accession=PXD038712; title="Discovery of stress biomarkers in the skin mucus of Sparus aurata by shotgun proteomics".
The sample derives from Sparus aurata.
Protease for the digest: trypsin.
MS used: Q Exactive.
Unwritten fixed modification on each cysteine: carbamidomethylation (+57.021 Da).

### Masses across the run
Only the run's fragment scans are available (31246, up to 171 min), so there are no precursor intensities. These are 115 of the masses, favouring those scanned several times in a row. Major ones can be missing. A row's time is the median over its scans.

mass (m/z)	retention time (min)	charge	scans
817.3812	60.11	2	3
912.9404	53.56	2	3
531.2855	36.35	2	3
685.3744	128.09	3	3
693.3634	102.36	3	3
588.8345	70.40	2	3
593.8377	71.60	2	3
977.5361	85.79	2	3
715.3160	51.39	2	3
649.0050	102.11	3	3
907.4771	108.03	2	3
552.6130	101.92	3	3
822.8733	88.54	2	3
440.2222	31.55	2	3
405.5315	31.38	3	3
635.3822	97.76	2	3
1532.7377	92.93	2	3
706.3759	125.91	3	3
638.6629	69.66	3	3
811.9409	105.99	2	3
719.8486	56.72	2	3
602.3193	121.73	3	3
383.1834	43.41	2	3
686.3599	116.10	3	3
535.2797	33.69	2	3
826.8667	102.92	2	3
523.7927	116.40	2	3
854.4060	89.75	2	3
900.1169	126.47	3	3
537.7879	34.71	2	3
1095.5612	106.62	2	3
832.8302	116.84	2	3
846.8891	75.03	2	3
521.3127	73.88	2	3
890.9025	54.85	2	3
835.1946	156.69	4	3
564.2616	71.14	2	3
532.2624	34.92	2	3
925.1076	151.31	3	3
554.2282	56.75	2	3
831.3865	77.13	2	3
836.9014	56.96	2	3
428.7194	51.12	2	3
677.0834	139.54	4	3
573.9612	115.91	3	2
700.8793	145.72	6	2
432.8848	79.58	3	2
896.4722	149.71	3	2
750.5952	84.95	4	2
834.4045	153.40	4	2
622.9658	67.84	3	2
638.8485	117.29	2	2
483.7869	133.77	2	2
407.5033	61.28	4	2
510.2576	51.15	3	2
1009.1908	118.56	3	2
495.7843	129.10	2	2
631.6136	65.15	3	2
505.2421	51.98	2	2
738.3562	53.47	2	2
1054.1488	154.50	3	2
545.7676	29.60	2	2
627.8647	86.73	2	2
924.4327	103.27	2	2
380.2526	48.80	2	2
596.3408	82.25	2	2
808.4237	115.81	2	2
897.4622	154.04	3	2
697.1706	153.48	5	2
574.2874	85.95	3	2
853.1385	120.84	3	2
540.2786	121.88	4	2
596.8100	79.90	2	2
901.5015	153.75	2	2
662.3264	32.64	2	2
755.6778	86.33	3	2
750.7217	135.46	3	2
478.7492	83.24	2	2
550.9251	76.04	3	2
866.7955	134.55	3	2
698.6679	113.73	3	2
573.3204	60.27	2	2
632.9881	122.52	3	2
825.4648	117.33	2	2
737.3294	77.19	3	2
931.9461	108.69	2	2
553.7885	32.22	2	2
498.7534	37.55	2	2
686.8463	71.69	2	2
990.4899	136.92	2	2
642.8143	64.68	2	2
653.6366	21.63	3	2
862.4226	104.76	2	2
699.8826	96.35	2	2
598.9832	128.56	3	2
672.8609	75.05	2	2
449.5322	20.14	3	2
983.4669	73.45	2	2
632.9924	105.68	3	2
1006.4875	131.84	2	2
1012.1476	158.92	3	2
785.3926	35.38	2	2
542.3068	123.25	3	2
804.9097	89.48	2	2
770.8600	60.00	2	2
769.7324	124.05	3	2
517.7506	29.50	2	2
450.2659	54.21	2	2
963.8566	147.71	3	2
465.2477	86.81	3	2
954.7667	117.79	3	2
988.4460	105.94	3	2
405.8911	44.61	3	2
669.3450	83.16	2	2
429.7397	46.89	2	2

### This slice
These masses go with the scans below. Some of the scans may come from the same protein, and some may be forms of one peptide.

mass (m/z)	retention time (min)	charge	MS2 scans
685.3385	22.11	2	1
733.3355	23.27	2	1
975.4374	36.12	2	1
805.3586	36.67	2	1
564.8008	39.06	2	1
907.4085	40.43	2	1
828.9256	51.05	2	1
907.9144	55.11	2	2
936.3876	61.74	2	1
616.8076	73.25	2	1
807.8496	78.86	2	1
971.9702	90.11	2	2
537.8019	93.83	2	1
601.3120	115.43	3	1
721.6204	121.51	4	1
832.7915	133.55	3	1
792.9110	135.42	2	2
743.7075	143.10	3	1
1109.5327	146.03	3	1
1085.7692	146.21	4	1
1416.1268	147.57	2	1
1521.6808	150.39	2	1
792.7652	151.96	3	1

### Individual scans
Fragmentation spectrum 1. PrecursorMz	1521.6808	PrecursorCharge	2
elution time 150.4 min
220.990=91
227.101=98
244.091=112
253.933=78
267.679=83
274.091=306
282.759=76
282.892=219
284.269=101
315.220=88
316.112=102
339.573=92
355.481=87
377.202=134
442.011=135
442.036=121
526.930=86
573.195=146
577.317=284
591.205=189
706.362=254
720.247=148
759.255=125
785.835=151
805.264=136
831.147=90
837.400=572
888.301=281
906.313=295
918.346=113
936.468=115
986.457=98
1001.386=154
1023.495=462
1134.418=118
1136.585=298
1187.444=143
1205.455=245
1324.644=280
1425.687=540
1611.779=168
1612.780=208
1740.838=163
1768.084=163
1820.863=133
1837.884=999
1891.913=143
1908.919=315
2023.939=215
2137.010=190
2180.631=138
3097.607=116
Top hit: TDMGGEEGEIDAPESVTGMLSVMESLTEK
Reliability: 99%
Protein: C-factor-like (LOC115575889, A0A671YWK5)
Matched peaks:
ion	m/z
internal-PE	227.101
internal-GGE	244.091
internal-GEE	316.112
y3	377.202
b6-H2O	573.195
y5	577.317
b6	591.205
y6	706.362
b7	720.247
b8-H2O	759.255
y7	837.400
b9-H2O	888.301
b9	906.313
y8	936.468
b10-H2O	1001.386
y9	1023.495
b11	1134.418
y10	1136.585
b12-H2O	1187.444
b12	1205.455
y12	1324.644
y13	1425.687
y15	1611.779
y15+i	1612.780
y16	1740.838
y17-NH3	1820.863
y17	1837.884
y18-NH3	1891.913
y18	1908.919
y19	2023.939
y20	2137.010

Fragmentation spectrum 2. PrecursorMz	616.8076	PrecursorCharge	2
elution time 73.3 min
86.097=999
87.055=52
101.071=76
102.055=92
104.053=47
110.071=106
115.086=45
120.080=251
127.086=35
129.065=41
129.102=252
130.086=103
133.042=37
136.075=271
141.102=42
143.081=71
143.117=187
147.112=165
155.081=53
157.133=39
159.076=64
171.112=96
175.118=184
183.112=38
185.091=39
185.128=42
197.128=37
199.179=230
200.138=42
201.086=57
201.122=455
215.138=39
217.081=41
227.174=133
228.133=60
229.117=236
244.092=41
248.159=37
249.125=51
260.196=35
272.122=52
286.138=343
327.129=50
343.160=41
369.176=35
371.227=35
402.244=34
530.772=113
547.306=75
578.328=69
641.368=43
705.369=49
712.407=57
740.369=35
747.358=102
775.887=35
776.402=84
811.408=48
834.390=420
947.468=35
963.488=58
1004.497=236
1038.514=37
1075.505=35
Top hit: DLGLSESELNR
Reliability: 99%
Protein: Centrosomal protein 43 (cep43, A0A671TWP5)
Matched peaks:
ion	m/z
immonium L/I	86.097
immonium N	87.055
immonium E	102.055
internal-LG-CO	143.117
internal-LG	171.112
y1	175.118
internal-LN-CO	200.138
a2	201.122
internal-SE	217.081
internal-LN	228.133
b2	229.117
b3	286.138
internal-LGLS	371.227
y3	402.244
y6	747.358
y7	834.390
y8	947.468
y9	1004.497

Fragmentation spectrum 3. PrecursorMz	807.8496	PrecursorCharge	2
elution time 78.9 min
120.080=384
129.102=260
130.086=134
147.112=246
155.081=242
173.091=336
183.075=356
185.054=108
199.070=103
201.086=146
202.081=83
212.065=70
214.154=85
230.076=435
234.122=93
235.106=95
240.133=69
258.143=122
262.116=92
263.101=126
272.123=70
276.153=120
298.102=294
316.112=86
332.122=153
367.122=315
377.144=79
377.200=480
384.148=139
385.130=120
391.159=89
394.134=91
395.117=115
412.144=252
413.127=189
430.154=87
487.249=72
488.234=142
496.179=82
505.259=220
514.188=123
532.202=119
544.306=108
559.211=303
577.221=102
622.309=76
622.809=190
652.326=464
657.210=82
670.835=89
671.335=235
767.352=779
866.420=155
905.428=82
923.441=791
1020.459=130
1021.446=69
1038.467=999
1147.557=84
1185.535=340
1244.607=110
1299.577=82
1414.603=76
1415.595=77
Top hit: EADNFDGVDFQTEK
Reliability: 99%
Protein: SH3 domain containing 21 (sh3d21, A0A671XET6)
Matched peaks:
ion	m/z
immonium F	120.080
y1-H2O	129.102
y1-NH3	130.086
y1	147.112
a2	173.091
b2-H2O	183.075
b2	201.086
internal-DN-CO	202.081
internal-DN	230.076
internal-NF-CO	234.122
internal-FD-CO	235.106
y2-H2O	258.143
internal-NF	262.116
internal-FD	263.101
internal-DGV	272.123
y2	276.153
b3-H2O	298.102
b3	316.112
internal-DNF	377.144
y3	377.200
internal-DFQ	391.159
b4-H2O	412.144
b4-NH3	413.127
b4	430.154
y4-H2O	487.249
y4-NH3	488.234
y4	505.259
b5-H2O	559.211
b5	577.221
y5	652.326
y6	767.352
y7	866.420
y8-H2O	905.428
y8	923.441
y9-H2O	1020.459
y9-NH3	1021.446
y9	1038.467
y10	1185.535
y11	1299.577
y12	1414.603
y12+i	1415.595

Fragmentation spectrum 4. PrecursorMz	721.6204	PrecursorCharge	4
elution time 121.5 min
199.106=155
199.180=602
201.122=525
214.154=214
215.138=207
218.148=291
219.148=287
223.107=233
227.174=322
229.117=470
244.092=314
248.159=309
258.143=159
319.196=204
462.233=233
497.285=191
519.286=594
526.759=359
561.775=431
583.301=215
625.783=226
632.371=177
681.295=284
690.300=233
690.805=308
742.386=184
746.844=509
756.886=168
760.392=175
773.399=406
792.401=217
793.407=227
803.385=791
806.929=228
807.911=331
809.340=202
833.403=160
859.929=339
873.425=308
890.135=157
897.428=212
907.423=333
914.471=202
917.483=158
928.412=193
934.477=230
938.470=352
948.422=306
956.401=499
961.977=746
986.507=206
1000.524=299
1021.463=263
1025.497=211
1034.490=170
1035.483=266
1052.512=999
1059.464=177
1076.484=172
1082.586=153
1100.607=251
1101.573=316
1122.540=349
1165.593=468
Top hit: FVIHPETNNLILIETDHNAYTEATK
Reliability: 99%
Protein: Splicing factor 3B subunit 3 (SF3B3, A0A671VBP0)
Matched peaks:
ion	m/z
a2	219.148
y2	248.159
y3	319.196
b4	497.285
b9(2+)	526.759
b10(2+)	583.301
y11(2+)	625.783
y12-H2O(2+)	681.295
y12(2+)	690.300
y12(2+)+i	690.805
y13(2+)	746.844
y14(2+)	803.385
y15(2+)	859.929
y8	897.428
b8	938.470
y9	1034.490
b9-NH3	1035.483
b9	1052.512
b10	1165.593
Apparently also in the isolation window: AVIGHTYMLTQDEELWEK (3+, m/z 721.68): y3 462.233, b7 742.386, y6 833.403, b8 873.425, y7 948.422, b9 986.507, y8 1076.484

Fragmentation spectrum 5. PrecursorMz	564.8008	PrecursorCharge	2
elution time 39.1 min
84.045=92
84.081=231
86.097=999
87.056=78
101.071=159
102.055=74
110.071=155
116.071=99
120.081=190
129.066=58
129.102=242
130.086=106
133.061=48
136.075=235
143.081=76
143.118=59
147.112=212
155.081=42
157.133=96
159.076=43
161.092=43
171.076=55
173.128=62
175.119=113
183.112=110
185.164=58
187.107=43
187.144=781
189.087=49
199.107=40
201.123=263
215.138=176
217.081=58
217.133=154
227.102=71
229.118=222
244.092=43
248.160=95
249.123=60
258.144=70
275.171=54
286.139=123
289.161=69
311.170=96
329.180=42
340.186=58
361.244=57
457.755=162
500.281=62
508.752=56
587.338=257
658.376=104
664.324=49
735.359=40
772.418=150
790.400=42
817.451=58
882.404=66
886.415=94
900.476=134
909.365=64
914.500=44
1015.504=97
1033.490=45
Top hit: LDGANAPELTK
Reliability: 99%
Protein: Glutaredoxin 3 (GLRX3, A0A671W679)
Matched peaks:
ion	m/z
immonium E-H2O	84.045
immonium K-NH3	84.081
immonium L/I	86.097
immonium N	87.056
immonium E	102.055
y1-H2O	129.102
y1-NH3	130.086
y1	147.112
a2	201.123
b2	229.118
internal-DGA	244.092
y2	248.160
a3	258.144
b3	286.139
internal-PEL	340.186
y3	361.244
y5	587.338
y6	658.376
y7	772.418
y9	900.476
y10	1015.504

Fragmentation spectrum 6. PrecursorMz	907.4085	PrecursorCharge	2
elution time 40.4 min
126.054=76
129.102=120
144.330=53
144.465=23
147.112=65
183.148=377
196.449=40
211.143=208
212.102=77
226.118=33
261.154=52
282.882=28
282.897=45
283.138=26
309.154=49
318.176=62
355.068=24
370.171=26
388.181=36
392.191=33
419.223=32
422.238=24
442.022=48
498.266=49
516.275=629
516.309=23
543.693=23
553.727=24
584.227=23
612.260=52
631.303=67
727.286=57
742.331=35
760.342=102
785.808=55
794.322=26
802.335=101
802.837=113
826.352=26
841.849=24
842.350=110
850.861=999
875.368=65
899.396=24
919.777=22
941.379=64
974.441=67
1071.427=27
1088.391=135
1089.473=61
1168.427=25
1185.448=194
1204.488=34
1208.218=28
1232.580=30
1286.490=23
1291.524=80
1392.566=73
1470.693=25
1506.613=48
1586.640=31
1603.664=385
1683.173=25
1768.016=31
Top hit: LPPNTSDDVDEDPTGNK
Reliability: 99%
Protein: Splicing factor 3B subunit 3 (SF3B3, A0A671VBP0)
Matched peaks:
ion	m/z
y1-H2O	129.102
y1	147.112
a2	183.148
b2	211.143
internal-PN	212.102
y2	261.154
internal-PPN	309.154
y3	318.176
internal-PTGN	370.171
y4	419.223
b4	422.238
y5-H2O	498.266
y5	516.275
internal-PPNTSD	612.260
y6	631.303
y7-H2O	742.331
y7	760.342
y15(2+)	802.335
y15(2+)+i	802.837
y16-H2O(2+)	841.849
y16-NH3(2+)	842.350
y16(2+)	850.861
y8	875.368
y9	974.441
y10	1089.473
y11	1204.488
y12	1291.524
y13	1392.566
y14	1506.613
y15-NH3	1586.640
y15	1603.664

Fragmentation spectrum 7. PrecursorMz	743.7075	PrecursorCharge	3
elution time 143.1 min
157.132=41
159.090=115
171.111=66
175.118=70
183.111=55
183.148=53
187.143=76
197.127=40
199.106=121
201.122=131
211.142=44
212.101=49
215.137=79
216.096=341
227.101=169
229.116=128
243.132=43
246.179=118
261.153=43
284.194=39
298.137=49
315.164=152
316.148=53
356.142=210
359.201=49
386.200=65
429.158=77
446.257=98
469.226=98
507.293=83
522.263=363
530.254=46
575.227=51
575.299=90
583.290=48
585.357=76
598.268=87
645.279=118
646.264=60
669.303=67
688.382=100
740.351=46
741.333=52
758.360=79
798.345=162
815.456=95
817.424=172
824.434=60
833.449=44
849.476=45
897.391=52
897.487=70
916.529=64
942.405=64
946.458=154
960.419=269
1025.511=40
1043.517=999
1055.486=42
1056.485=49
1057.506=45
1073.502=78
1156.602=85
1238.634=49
Top hit: TNVAGSDLSDLLPEEIEAEVK
Reliability: 99%
Protein: Nucleolar protein 58 (NOP58, A0A671Z2K8)
Matched peaks:
ion	m/z
internal-VA	171.111
internal-LS-H2O	183.111
internal-LP-CO	183.148
internal-PE-CO	199.106
internal-LS	201.122
internal-LP	211.142
internal-EI-CO	215.137
b2	216.096
internal-PE	227.101
internal-DL	229.116
internal-EI	243.132
y2	246.179
b3-NH3	298.137
b3	315.164
internal-SDL	316.148
internal-PEE	356.142
b4	386.200
y4	446.257
internal-LPEE	469.226
y9(2+)	522.263
b6	530.254
y5	575.299
internal-PEEIE	598.268
b7	645.279
internal-PEEIEA	669.303
y6	688.382
b8-H2O	740.351
b8-NH3	741.333
b8	758.360
y7	817.424
b10-H2O	942.405
y8	946.458
b10	960.419
y9-H2O	1025.511
y9	1043.517
b11-H2O	1055.486
b11-NH3	1056.485
b11	1073.502
y10	1156.602

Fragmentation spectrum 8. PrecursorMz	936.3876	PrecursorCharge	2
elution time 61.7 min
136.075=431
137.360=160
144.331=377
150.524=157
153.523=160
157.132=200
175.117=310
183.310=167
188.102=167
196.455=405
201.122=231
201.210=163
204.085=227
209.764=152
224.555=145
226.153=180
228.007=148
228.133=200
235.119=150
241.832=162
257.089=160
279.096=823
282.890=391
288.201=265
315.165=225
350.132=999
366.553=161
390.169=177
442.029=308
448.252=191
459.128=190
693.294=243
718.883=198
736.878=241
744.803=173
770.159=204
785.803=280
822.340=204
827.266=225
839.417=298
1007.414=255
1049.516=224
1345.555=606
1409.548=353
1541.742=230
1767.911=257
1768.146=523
Top hit: YDALGEDTNAEM[+15.9949]GAENR
Reliability: 90%
Protein: Nucleolar protein 58 (NOP58, A0A671Z2K8)
Matched peaks:
ion	m/z
immonium Y	136.075
y1	175.117
b2	279.096
b3	350.132
y6	693.294
y7	822.340
y9	1007.414
y13-CH4SO	1345.555
y13	1409.548

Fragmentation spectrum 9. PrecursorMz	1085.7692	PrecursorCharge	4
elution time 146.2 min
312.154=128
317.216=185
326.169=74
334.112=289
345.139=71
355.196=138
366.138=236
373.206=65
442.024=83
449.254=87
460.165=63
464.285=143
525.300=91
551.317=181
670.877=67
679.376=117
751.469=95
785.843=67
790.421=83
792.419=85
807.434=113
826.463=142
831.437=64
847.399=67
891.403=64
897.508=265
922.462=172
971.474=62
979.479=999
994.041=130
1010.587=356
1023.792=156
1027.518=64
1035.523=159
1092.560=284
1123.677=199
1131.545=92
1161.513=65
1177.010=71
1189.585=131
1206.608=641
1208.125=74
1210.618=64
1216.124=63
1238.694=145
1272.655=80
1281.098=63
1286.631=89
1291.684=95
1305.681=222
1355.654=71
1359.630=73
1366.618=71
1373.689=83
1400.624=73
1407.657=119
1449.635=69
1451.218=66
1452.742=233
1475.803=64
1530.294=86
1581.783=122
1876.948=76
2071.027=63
Top hit: TASIKPEVALLDTQDMENISEDDGWEFVNLGDQQSFGIK
Reliability: 99%
Protein: Karyopherin (importin) beta 3 (IPO5, A0A671UIE3)
Matched peaks:
ion	m/z
y3	317.216
internal-PEV	326.169
internal-DTQ	345.139
b4-H2O	355.196
b4	373.206
b9(2+)	449.254
internal-DTQD	460.165
y4	464.285
y5	551.317
y6	679.376
y7	807.434
b8	826.463
b9	897.508
y8	922.462
y9	979.479
b10	1010.587
b19(2+)	1035.523
y10	1092.560
b11	1123.677
y11-NH3	1189.585
y11	1206.608
b12	1238.694
y12	1305.681
y13	1452.742
y14	1581.783

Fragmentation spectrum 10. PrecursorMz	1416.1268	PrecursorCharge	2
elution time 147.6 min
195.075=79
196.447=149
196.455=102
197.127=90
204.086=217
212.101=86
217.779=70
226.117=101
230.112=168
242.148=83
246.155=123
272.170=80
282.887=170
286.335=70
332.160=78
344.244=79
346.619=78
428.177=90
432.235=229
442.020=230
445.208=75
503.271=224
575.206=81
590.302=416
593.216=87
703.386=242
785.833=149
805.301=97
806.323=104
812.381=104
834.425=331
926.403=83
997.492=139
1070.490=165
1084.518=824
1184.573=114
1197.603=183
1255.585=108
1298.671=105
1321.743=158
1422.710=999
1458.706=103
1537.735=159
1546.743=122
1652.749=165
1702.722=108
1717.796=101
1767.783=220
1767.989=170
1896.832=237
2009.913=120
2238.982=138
Top hit: TQTDFNDLEDDDPQISYMISAWAR
Reliability: 99%
Protein: Karyopherin (importin) beta 3 (IPO5, A0A671UIE3)
Matched peaks:
ion	m/z
b2-H2O	212.101
internal-PQ	226.117
b2	230.112
internal-QI	242.148
y2	246.155
internal-MIS	332.160
b4-H2O	428.177
y3	432.235
y4	503.271
y5	590.302
y6	703.386
b7-NH3	805.301
y7	834.425
y8	997.492
y9	1084.518
y10	1197.603
y12	1422.710
y13	1537.735
y15	1767.783
y16	1896.832
y17	2009.913
y19	2238.982

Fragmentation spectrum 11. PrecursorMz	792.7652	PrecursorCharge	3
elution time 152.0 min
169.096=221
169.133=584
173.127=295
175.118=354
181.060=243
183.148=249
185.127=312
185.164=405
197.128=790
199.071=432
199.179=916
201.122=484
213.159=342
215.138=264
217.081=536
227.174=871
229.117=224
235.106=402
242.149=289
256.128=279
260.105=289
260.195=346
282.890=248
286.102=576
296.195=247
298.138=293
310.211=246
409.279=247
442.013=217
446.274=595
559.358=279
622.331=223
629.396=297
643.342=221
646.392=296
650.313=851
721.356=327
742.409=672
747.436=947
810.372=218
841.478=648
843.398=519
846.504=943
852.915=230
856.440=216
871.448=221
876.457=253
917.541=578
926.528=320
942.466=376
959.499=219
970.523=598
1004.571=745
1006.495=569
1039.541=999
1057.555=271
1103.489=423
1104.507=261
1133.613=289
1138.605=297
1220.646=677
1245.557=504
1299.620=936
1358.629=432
Top hit: VPVLFGEVESVSESAVTSLWLK
Reliability: 99%
Protein: Methionine adenosyltransferase 2 subunit beta (MAT2B, A0A671TSU7)
Matched peaks:
ion	m/z
a2	169.133
b2	197.128
y2	260.195
b3	296.195
internal-PVL	310.211
b4	409.279
y3	446.274
y4	559.358
internal-PVLFGE	643.342
y5	646.392
b7	742.409
y6	747.436
b8	841.478
y7	846.504
y8	917.541
b9	970.523
y9	1004.571
b10-H2O	1039.541
b10	1057.555
y10	1133.613
b11-H2O	1138.605
y11	1220.646

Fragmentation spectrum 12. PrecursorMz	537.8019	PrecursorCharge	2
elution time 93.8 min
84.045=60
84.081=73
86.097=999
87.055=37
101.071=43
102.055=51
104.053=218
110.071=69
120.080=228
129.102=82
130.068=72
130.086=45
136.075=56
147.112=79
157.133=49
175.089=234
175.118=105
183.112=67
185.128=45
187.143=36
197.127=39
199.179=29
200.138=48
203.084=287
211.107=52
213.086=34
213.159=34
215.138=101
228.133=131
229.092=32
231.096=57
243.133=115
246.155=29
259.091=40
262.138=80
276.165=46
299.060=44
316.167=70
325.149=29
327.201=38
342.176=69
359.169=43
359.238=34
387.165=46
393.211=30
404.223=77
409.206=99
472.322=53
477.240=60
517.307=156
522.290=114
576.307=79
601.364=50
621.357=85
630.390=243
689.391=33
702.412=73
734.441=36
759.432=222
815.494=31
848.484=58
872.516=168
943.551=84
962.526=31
Top hit: MALELLQTR
Reliability: 99%
Protein: SH3 domain containing 21 (sh3d21, A0A671XET6)
Matched peaks:
ion	m/z
immonium E-H2O	84.045
immonium L/I	86.097
immonium Q	101.071
immonium E	102.055
immonium M	104.053
internal-AL-CO	157.133
a2	175.089
y1	175.118
internal-AL	185.128
b2	203.084
internal-LE-CO	215.138
internal-LE	243.133
y2	276.165
b3	316.167
y3	404.223
y4	517.307
y5	630.390
y6	759.432
y7	872.516
y8	943.551
Apparently also in the isolation window: LNNLVLFDK (2+, m/z 538.31): y1 147.112, b2 228.133, y2 262.138, b3 342.176, y3 409.206, y4 522.290, y5 621.357, y6 734.441, y7 848.484, y8 962.526

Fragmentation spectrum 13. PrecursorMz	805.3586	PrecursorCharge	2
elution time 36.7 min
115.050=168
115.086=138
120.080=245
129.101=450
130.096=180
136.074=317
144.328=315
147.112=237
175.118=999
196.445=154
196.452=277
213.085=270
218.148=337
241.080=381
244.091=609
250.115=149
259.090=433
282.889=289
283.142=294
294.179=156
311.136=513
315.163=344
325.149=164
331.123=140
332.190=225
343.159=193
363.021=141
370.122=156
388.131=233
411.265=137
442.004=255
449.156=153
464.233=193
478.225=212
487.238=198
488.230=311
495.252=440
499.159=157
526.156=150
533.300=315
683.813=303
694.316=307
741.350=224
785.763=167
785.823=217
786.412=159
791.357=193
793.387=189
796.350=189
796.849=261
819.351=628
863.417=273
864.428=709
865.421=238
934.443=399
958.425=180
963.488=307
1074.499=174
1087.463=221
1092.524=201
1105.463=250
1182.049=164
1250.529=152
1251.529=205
Top hit: EEEEEVAVTESTEK as its M+1 isotope
Reliability: 99%
Protein: Nucleolar protein 58 (NOP58, A0A671Z2K8)
Matched peaks:
ion	m/z
y1-H2O	129.101
y1	147.112
b2-H2O	241.080
b2	259.090
b3-H2O	370.122
b3	388.131
y4	464.233
b4-H2O	499.159
y6	694.316
y7	793.387
precursor-NH3(2+)	796.350
precursor-NH3(2+)+i	796.849
y8	864.428
y9	963.488
y10	1092.524

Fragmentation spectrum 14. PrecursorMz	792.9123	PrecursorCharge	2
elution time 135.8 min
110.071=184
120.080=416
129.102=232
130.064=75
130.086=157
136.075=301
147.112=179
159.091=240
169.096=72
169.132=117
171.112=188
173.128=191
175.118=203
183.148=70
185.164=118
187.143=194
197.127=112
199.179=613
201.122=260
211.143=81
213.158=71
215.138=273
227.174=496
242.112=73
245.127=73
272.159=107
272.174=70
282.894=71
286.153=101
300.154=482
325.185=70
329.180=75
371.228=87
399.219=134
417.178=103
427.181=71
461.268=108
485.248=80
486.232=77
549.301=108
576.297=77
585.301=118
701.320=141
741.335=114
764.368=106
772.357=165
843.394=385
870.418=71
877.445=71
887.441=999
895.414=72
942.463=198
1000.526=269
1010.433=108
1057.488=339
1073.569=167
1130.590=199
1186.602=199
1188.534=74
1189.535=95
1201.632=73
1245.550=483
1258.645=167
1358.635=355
Top hit: ADLVWLPVDDSNLK
Reliability: 90%
Protein: Mitotic deacetylase associated SANT domain protein a (MIDEAS, A0A671W0L5)
Matched peaks:
ion	m/z
y1-H2O	129.102
y1-NH3	130.086
y1	147.112
immonium W	159.091
a3	272.159
b3	300.154
a4	371.228
b4	399.219
internal-PVDD	427.181
y4	461.268
y5	576.297
b5	585.301
y8-NH3	870.418
y8	887.441
y9	1000.526
y10	1186.602
Apparently also in the isolation window: IIIGMDVAASEFYR (2+, m/z 792.91): y1 175.118, b2 227.174, y3 485.248, y5 701.320, y6 772.357, y7 843.394, y8 942.463, y9 1057.488, y10 1188.534, y11 1245.550, y12 1358.635

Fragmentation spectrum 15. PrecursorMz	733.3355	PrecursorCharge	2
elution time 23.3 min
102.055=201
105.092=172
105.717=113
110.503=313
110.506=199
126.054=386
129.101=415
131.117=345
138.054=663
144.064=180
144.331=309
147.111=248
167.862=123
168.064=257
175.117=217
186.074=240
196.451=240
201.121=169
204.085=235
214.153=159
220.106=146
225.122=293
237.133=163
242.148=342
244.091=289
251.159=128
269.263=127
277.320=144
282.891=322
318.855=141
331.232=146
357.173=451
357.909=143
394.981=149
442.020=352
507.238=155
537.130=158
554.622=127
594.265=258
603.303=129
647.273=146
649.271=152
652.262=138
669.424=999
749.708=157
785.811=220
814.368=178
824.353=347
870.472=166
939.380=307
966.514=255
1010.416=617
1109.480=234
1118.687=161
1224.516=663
Top hit: IQDVADTESSSGEK
Reliability: 99%
Protein: URB1 ribosome biogenesis homolog (URB1, A0A671V6J2)
Matched peaks:
ion	m/z
immonium E	102.055
y1-H2O	129.101
y1	147.111
a2	214.153
b2-NH3	225.122
b2	242.148
b3	357.173
y5	507.238
y6	594.265
y8	824.353
y9	939.380
y10	1010.416
y11	1109.480
y12	1224.516

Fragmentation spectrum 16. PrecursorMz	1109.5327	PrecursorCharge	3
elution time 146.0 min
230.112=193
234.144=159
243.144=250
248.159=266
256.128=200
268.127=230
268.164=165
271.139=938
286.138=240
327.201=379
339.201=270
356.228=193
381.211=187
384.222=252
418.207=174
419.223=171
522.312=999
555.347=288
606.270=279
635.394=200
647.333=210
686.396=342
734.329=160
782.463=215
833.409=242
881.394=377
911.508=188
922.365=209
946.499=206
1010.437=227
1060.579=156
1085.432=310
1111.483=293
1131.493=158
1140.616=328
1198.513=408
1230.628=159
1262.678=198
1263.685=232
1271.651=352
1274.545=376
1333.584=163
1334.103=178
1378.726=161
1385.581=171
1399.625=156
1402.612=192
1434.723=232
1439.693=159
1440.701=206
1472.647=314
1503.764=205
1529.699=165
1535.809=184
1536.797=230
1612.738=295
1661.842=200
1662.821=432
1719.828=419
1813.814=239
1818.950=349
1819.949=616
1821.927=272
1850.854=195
Top hit: TTAEGMQTTLNTNLMGPMYMTQEFLPHLR
Reliability: 90%
Protein: C-factor-like (LOC115575889, A0A671YWK5)
Matched peaks:
ion	m/z
b3-H2O	256.128
y4	522.312
y5	635.394
y6	782.463
y7	911.508
b11-NH3	1131.493
y9	1140.616
y10	1271.651
y11	1434.723
y13	1662.821
y14	1719.828
y15	1850.854

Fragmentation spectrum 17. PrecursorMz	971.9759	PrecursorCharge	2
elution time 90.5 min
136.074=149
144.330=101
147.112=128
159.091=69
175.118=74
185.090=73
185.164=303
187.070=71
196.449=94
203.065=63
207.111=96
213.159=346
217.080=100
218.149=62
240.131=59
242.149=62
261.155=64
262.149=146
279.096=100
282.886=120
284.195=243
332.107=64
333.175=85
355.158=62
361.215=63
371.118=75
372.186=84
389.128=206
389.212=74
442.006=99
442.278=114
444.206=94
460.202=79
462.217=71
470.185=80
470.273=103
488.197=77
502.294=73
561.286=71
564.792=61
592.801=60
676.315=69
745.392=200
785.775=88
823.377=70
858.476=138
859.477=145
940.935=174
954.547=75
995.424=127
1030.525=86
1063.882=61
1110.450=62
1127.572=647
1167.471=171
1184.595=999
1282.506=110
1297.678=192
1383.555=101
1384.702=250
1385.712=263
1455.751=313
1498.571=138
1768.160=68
Top hit: DSEGVASLGPGDLQQQVSR
Reliability: 99%
Protein: Centrosomal protein 43 (cep43, A0A671TWP5)
Matched peaks:
ion	m/z
y1	175.118
internal-EG	187.070
b2	203.065
internal-SE	217.080
internal-LQ	242.149
y2	262.149
b3	332.107
y3	361.215
b4-H2O	371.118
b4	389.128
a5	460.202
b5-H2O	470.185
b5	488.197
y11(2+)	592.801
y6	745.392
y7	858.476
y7+i	859.477
y9	1030.525
y10	1127.572
y11	1184.595
y12	1297.678
y13	1384.702
y13+i	1385.712
y14	1455.751
Apparently also in the isolation window: LVAYDTDGDGDFDVEDAK (2+, m/z 972.92): y1 147.112, b2 213.159, y2 218.149, b3 284.195, y3 333.175, y4 462.217, y5 561.286, y6 676.315, y7 823.377, y9 995.424, y10 1110.450, y11 1167.471, y12 1282.506, y14 1498.571

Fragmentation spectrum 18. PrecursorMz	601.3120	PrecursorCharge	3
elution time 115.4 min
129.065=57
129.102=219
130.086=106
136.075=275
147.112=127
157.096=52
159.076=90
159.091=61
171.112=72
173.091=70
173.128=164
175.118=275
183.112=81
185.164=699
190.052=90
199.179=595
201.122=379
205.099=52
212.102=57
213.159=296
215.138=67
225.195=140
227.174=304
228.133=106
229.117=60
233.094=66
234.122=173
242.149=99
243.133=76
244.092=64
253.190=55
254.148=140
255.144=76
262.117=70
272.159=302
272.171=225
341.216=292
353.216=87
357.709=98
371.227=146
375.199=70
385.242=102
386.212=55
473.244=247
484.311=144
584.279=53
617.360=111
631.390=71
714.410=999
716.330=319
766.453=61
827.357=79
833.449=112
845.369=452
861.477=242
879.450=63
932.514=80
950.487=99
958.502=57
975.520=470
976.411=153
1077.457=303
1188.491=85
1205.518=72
Top hit: VISALLQTMEDQSNPR
Reliability: 90%
Protein: Karyopherin (importin) beta 3 (IPO5, A0A671UIE3)
Matched peaks:
ion	m/z
y1	175.118
a2	185.164
b2	213.159
internal-ISA-H2O	254.148
y2-NH3	255.144
internal-ISA	272.159
y2	272.171
b4-H2O	353.216
b4	371.227
internal-ISAL	385.242
y3	386.212
y4	473.244
b5	484.311
y5-NH3	584.279
y6	716.330
y7-H2O	827.357
y7	845.369
y8	976.411
y9	1077.457
y10-NH3	1188.491
y10	1205.518
Apparently also in the isolation window: LLNFPTIVER (2+, m/z 601.35): b2 227.174, b3 341.216, y5 617.360, y6 714.410, y7 861.477, y8 975.520

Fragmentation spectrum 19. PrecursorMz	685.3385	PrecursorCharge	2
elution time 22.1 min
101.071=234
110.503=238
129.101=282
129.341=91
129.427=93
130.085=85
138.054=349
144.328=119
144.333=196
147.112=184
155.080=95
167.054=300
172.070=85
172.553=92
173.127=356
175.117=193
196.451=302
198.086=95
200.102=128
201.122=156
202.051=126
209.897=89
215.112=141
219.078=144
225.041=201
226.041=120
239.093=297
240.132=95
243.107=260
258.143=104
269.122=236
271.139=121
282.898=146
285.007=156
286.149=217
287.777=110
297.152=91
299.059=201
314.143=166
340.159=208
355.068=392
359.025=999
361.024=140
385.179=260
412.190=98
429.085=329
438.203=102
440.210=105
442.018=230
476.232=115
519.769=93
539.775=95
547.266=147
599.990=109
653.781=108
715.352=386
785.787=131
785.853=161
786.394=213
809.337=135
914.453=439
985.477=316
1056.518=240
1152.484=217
Top hit: GGGAAAAGAAPAAAEEK
Reliability: 99%
Protein: Large ribosomal subunit protein P2 (RPLP2, A0A671YV01)
Matched peaks:
ion	m/z
y1-H2O	129.101
y1-NH3	130.085
y1	147.112
b3	172.070
internal-GAA	200.102
a4	215.112
internal-AAP	240.132
b4	243.107
y2-H2O	258.143
internal-GAAA	271.139
a5	286.149
internal-GAAP	297.152
b5	314.143
b6	385.179
b7-H2O	438.203
internal-PAAAE	440.210
y4	476.232
y5	547.266
y7	715.352
y8	786.394
y10	914.453
y11	985.477
y12	1056.518

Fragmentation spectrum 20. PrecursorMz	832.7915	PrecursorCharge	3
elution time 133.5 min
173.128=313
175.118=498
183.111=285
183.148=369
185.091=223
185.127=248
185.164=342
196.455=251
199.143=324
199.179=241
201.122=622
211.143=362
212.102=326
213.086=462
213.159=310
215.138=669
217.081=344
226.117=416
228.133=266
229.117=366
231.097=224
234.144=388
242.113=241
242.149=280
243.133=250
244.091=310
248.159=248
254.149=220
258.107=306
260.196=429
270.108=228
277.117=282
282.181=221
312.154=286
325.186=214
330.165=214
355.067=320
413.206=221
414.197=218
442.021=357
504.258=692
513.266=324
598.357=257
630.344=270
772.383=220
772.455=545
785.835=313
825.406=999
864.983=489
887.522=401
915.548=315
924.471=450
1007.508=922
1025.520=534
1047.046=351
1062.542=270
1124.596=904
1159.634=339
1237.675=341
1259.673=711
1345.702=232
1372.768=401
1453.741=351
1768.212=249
Top hit: VRPDELDVTVLTDQGLKDELLK
Reliability: 90%
Protein: Thymopoietin a (tmpoa, A0A671V601)
Matched peaks:
ion	m/z
b4-NH3(2+)	226.117
y2	260.196
internal-LTD-H2O	312.154
internal-LTD	330.165
b7(2+)	413.206
internal-DQGL	414.197
b9-H2O(2+)	504.258
b9(2+)	513.266
y11(2+)	630.344
b7	825.406
y8	915.548
b8	924.471
b9-H2O	1007.508
b9	1025.520
b19(2+)	1062.542
b10	1124.596
b11	1237.675
y11	1259.673
y12	1372.768
b13	1453.741

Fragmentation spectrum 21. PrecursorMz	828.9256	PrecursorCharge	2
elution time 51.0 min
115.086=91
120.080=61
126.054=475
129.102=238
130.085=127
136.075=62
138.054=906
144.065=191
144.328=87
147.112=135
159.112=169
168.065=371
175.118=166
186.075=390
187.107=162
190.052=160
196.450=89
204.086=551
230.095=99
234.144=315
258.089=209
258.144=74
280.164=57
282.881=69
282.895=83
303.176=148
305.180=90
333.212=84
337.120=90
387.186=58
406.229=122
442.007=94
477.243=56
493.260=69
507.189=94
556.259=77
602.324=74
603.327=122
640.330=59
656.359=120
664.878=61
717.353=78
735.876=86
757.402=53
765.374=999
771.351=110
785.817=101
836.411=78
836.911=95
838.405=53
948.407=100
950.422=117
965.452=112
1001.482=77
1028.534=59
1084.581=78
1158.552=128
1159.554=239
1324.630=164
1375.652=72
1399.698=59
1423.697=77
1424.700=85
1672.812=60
Top hit: SVAEELDRTPPEVSK
Reliability: 99%
Protein: Splicing factor 3B subunit 3 (SF3B3, A0A671VBP0)
Matched peaks:
ion	m/z
y1-H2O	129.102
y1-NH3	130.085
y1	147.112
a2	159.112
b2	187.107
y2	234.144
b3	258.144
y3	333.212
b4	387.186
y6	656.359
y13(2+)	735.876
y7	757.402
b9	1001.482
y9	1028.534
b12	1324.630
y12	1399.698
b13	1423.697
b13+i	1424.700

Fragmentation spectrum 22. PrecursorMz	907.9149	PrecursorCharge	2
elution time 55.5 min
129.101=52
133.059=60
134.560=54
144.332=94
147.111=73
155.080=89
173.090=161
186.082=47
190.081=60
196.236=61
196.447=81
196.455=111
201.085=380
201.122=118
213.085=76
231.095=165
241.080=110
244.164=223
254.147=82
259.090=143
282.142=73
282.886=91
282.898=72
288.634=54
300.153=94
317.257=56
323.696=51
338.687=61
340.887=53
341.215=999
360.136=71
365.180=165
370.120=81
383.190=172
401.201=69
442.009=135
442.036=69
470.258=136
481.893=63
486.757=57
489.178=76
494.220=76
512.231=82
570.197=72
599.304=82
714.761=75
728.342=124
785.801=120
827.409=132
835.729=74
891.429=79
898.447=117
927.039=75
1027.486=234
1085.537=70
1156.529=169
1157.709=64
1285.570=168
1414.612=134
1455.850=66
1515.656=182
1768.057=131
Top hit: EAVTEEEEAVEEEPPK
Reliability: 99%
Protein: Nucleolar protein 58 (NOP58, A0A671Z2K8)
Matched peaks:
ion	m/z
y1-H2O	129.101
y1	147.111
a2	173.090
b2	201.085
internal-VT	201.122
internal-TE-H2O	213.085
internal-TE	231.095
internal-EE-H2O	241.080
y2	244.164
internal-EE	259.090
b3-H2O	282.142
b3	300.153
y3	341.215
internal-TEE	360.136
b4-H2O	383.190
b4	401.201
y4	470.258
internal-TEEE	489.178
b5-H2O	512.231
y5	599.304
y6	728.342
y7	827.409
y8	898.447
y9	1027.486
y10	1156.529
y11	1285.570
y12	1414.612
y13	1515.656

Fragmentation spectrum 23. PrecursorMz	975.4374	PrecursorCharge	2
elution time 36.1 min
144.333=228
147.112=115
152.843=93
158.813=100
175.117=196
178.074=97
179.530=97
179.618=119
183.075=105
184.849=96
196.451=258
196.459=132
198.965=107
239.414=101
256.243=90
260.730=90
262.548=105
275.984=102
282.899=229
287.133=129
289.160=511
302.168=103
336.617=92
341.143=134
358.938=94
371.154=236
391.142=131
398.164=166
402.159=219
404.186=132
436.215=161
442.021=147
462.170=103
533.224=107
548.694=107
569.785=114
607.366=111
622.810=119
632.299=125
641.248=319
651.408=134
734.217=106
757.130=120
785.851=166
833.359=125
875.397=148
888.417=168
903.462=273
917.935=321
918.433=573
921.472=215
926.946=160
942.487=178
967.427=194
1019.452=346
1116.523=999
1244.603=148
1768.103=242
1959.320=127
Top hit: [+42.0106]-ASTSDSDKPSVSNVEDNR
Reliability: 99%
Protein: Tyrosyl-DNA phosphodiesterase 2 (TDP2, A0A671U2R8)
Matched peaks:
ion	m/z
y1	175.117
b2-H2O	183.075
y2	289.160
b4-H2O	371.154
internal-STSD	391.142
y3	404.186
y4	533.224
y11(2+)	622.810
y5	632.299
y7	833.359
y16(2+)	875.397
y9	1019.452
y10	1116.523
y11	1244.603

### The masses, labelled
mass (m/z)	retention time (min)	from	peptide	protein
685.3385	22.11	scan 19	GGGAAAAGAAPAAAEEK	RPLP2
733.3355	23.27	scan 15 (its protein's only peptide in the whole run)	IQDVADTESSSGEK	URB1 (rests on one peptide)
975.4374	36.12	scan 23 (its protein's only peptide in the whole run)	[+42.0106]-ASTSDSDKPSVSNVEDNR	TDP2 (rests on one peptide)
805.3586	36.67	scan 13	EEEEEVAVTESTEK as its M+1 isotope	NOP58
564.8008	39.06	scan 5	LDGANAPELTK	GLRX3
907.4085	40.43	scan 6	LPPNTSDDVDEDPTGNK	SF3B3
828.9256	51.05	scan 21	SVAEELDRTPPEVSK	SF3B3
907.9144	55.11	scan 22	EAVTEEEEAVEEEPPK	NOP58
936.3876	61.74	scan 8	YDALGEDTNAEM[+15.9949]GAENR	NOP58
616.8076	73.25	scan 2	DLGLSESELNR	cep43
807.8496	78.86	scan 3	EADNFDGVDFQTEK	sh3d21
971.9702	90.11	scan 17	DSEGVASLGPGDLQQQVSR	cep43
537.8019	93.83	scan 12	MALELLQTR	sh3d21
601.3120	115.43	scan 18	VISALLQTMEDQSNPR	IPO5
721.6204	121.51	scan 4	FVIHPETNNLILIETDHNAYTEATK	SF3B3
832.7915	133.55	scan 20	VRPDELDVTVLTDQGLKDELLK	tmpoa
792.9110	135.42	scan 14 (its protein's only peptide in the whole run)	ADLVWLPVDDSNLK	MIDEAS (rests on one peptide)
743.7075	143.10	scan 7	TNVAGSDLSDLLPEEIEAEVK	NOP58
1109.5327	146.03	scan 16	TTAEGMQTTLNTNLMGPMYMTQEFLPHLR	C-factor-like (A0A671YWK5)
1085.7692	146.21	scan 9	TASIKPEVALLDTQDMENISEDDGWEFVNLGDQQSFGIK	IPO5
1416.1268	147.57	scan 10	TQTDFNDLEDDDPQISYMISAWAR	IPO5
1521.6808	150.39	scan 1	TDMGGEEGEIDAPESVTGMLSVMESLTEK	C-factor-like (A0A671YWK5)
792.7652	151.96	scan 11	VPVLFGEVESVSESAVTSLWLK	MAT2B

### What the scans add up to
- Scans 1 and 16: 2 peptides of C-factor-like (LOC115575889, A0A671YWK5). These scans cover residues 107-135 and 204-232 of its 247 residues.
- Scans 2 and 17: 2 peptides of Centrosomal protein 43 (cep43, A0A671TWP5). These scans cover residues 107-117 and 258-276 of its 520 residues.
- Scans 3 and 12: 2 peptides of SH3 domain containing 21 (sh3d21, A0A671XET6). These scans cover residues 332-345 and 453-461 of its 494 residues.
- Scans 4, 6 and 21: 3 peptides of Splicing factor 3B subunit 3 (SF3B3, A0A671VBP0). These scans cover residues 788-812, 1058-1074 and 1192-1206 of its 1217 residues.
- Scans 7, 8, 13 and 22: 4 peptides of Nucleolar protein 58 (NOP58, A0A671Z2K8). These scans cover residues 216-236, 373-389, 475-490 and 510-523 of its 539 residues.
- Scans 9, 10 and 18: 3 peptides of Karyopherin (importin) beta 3 (IPO5, A0A671UIE3). These scans cover residues 443-458, 588-611 and 634-672 of its 1099 residues.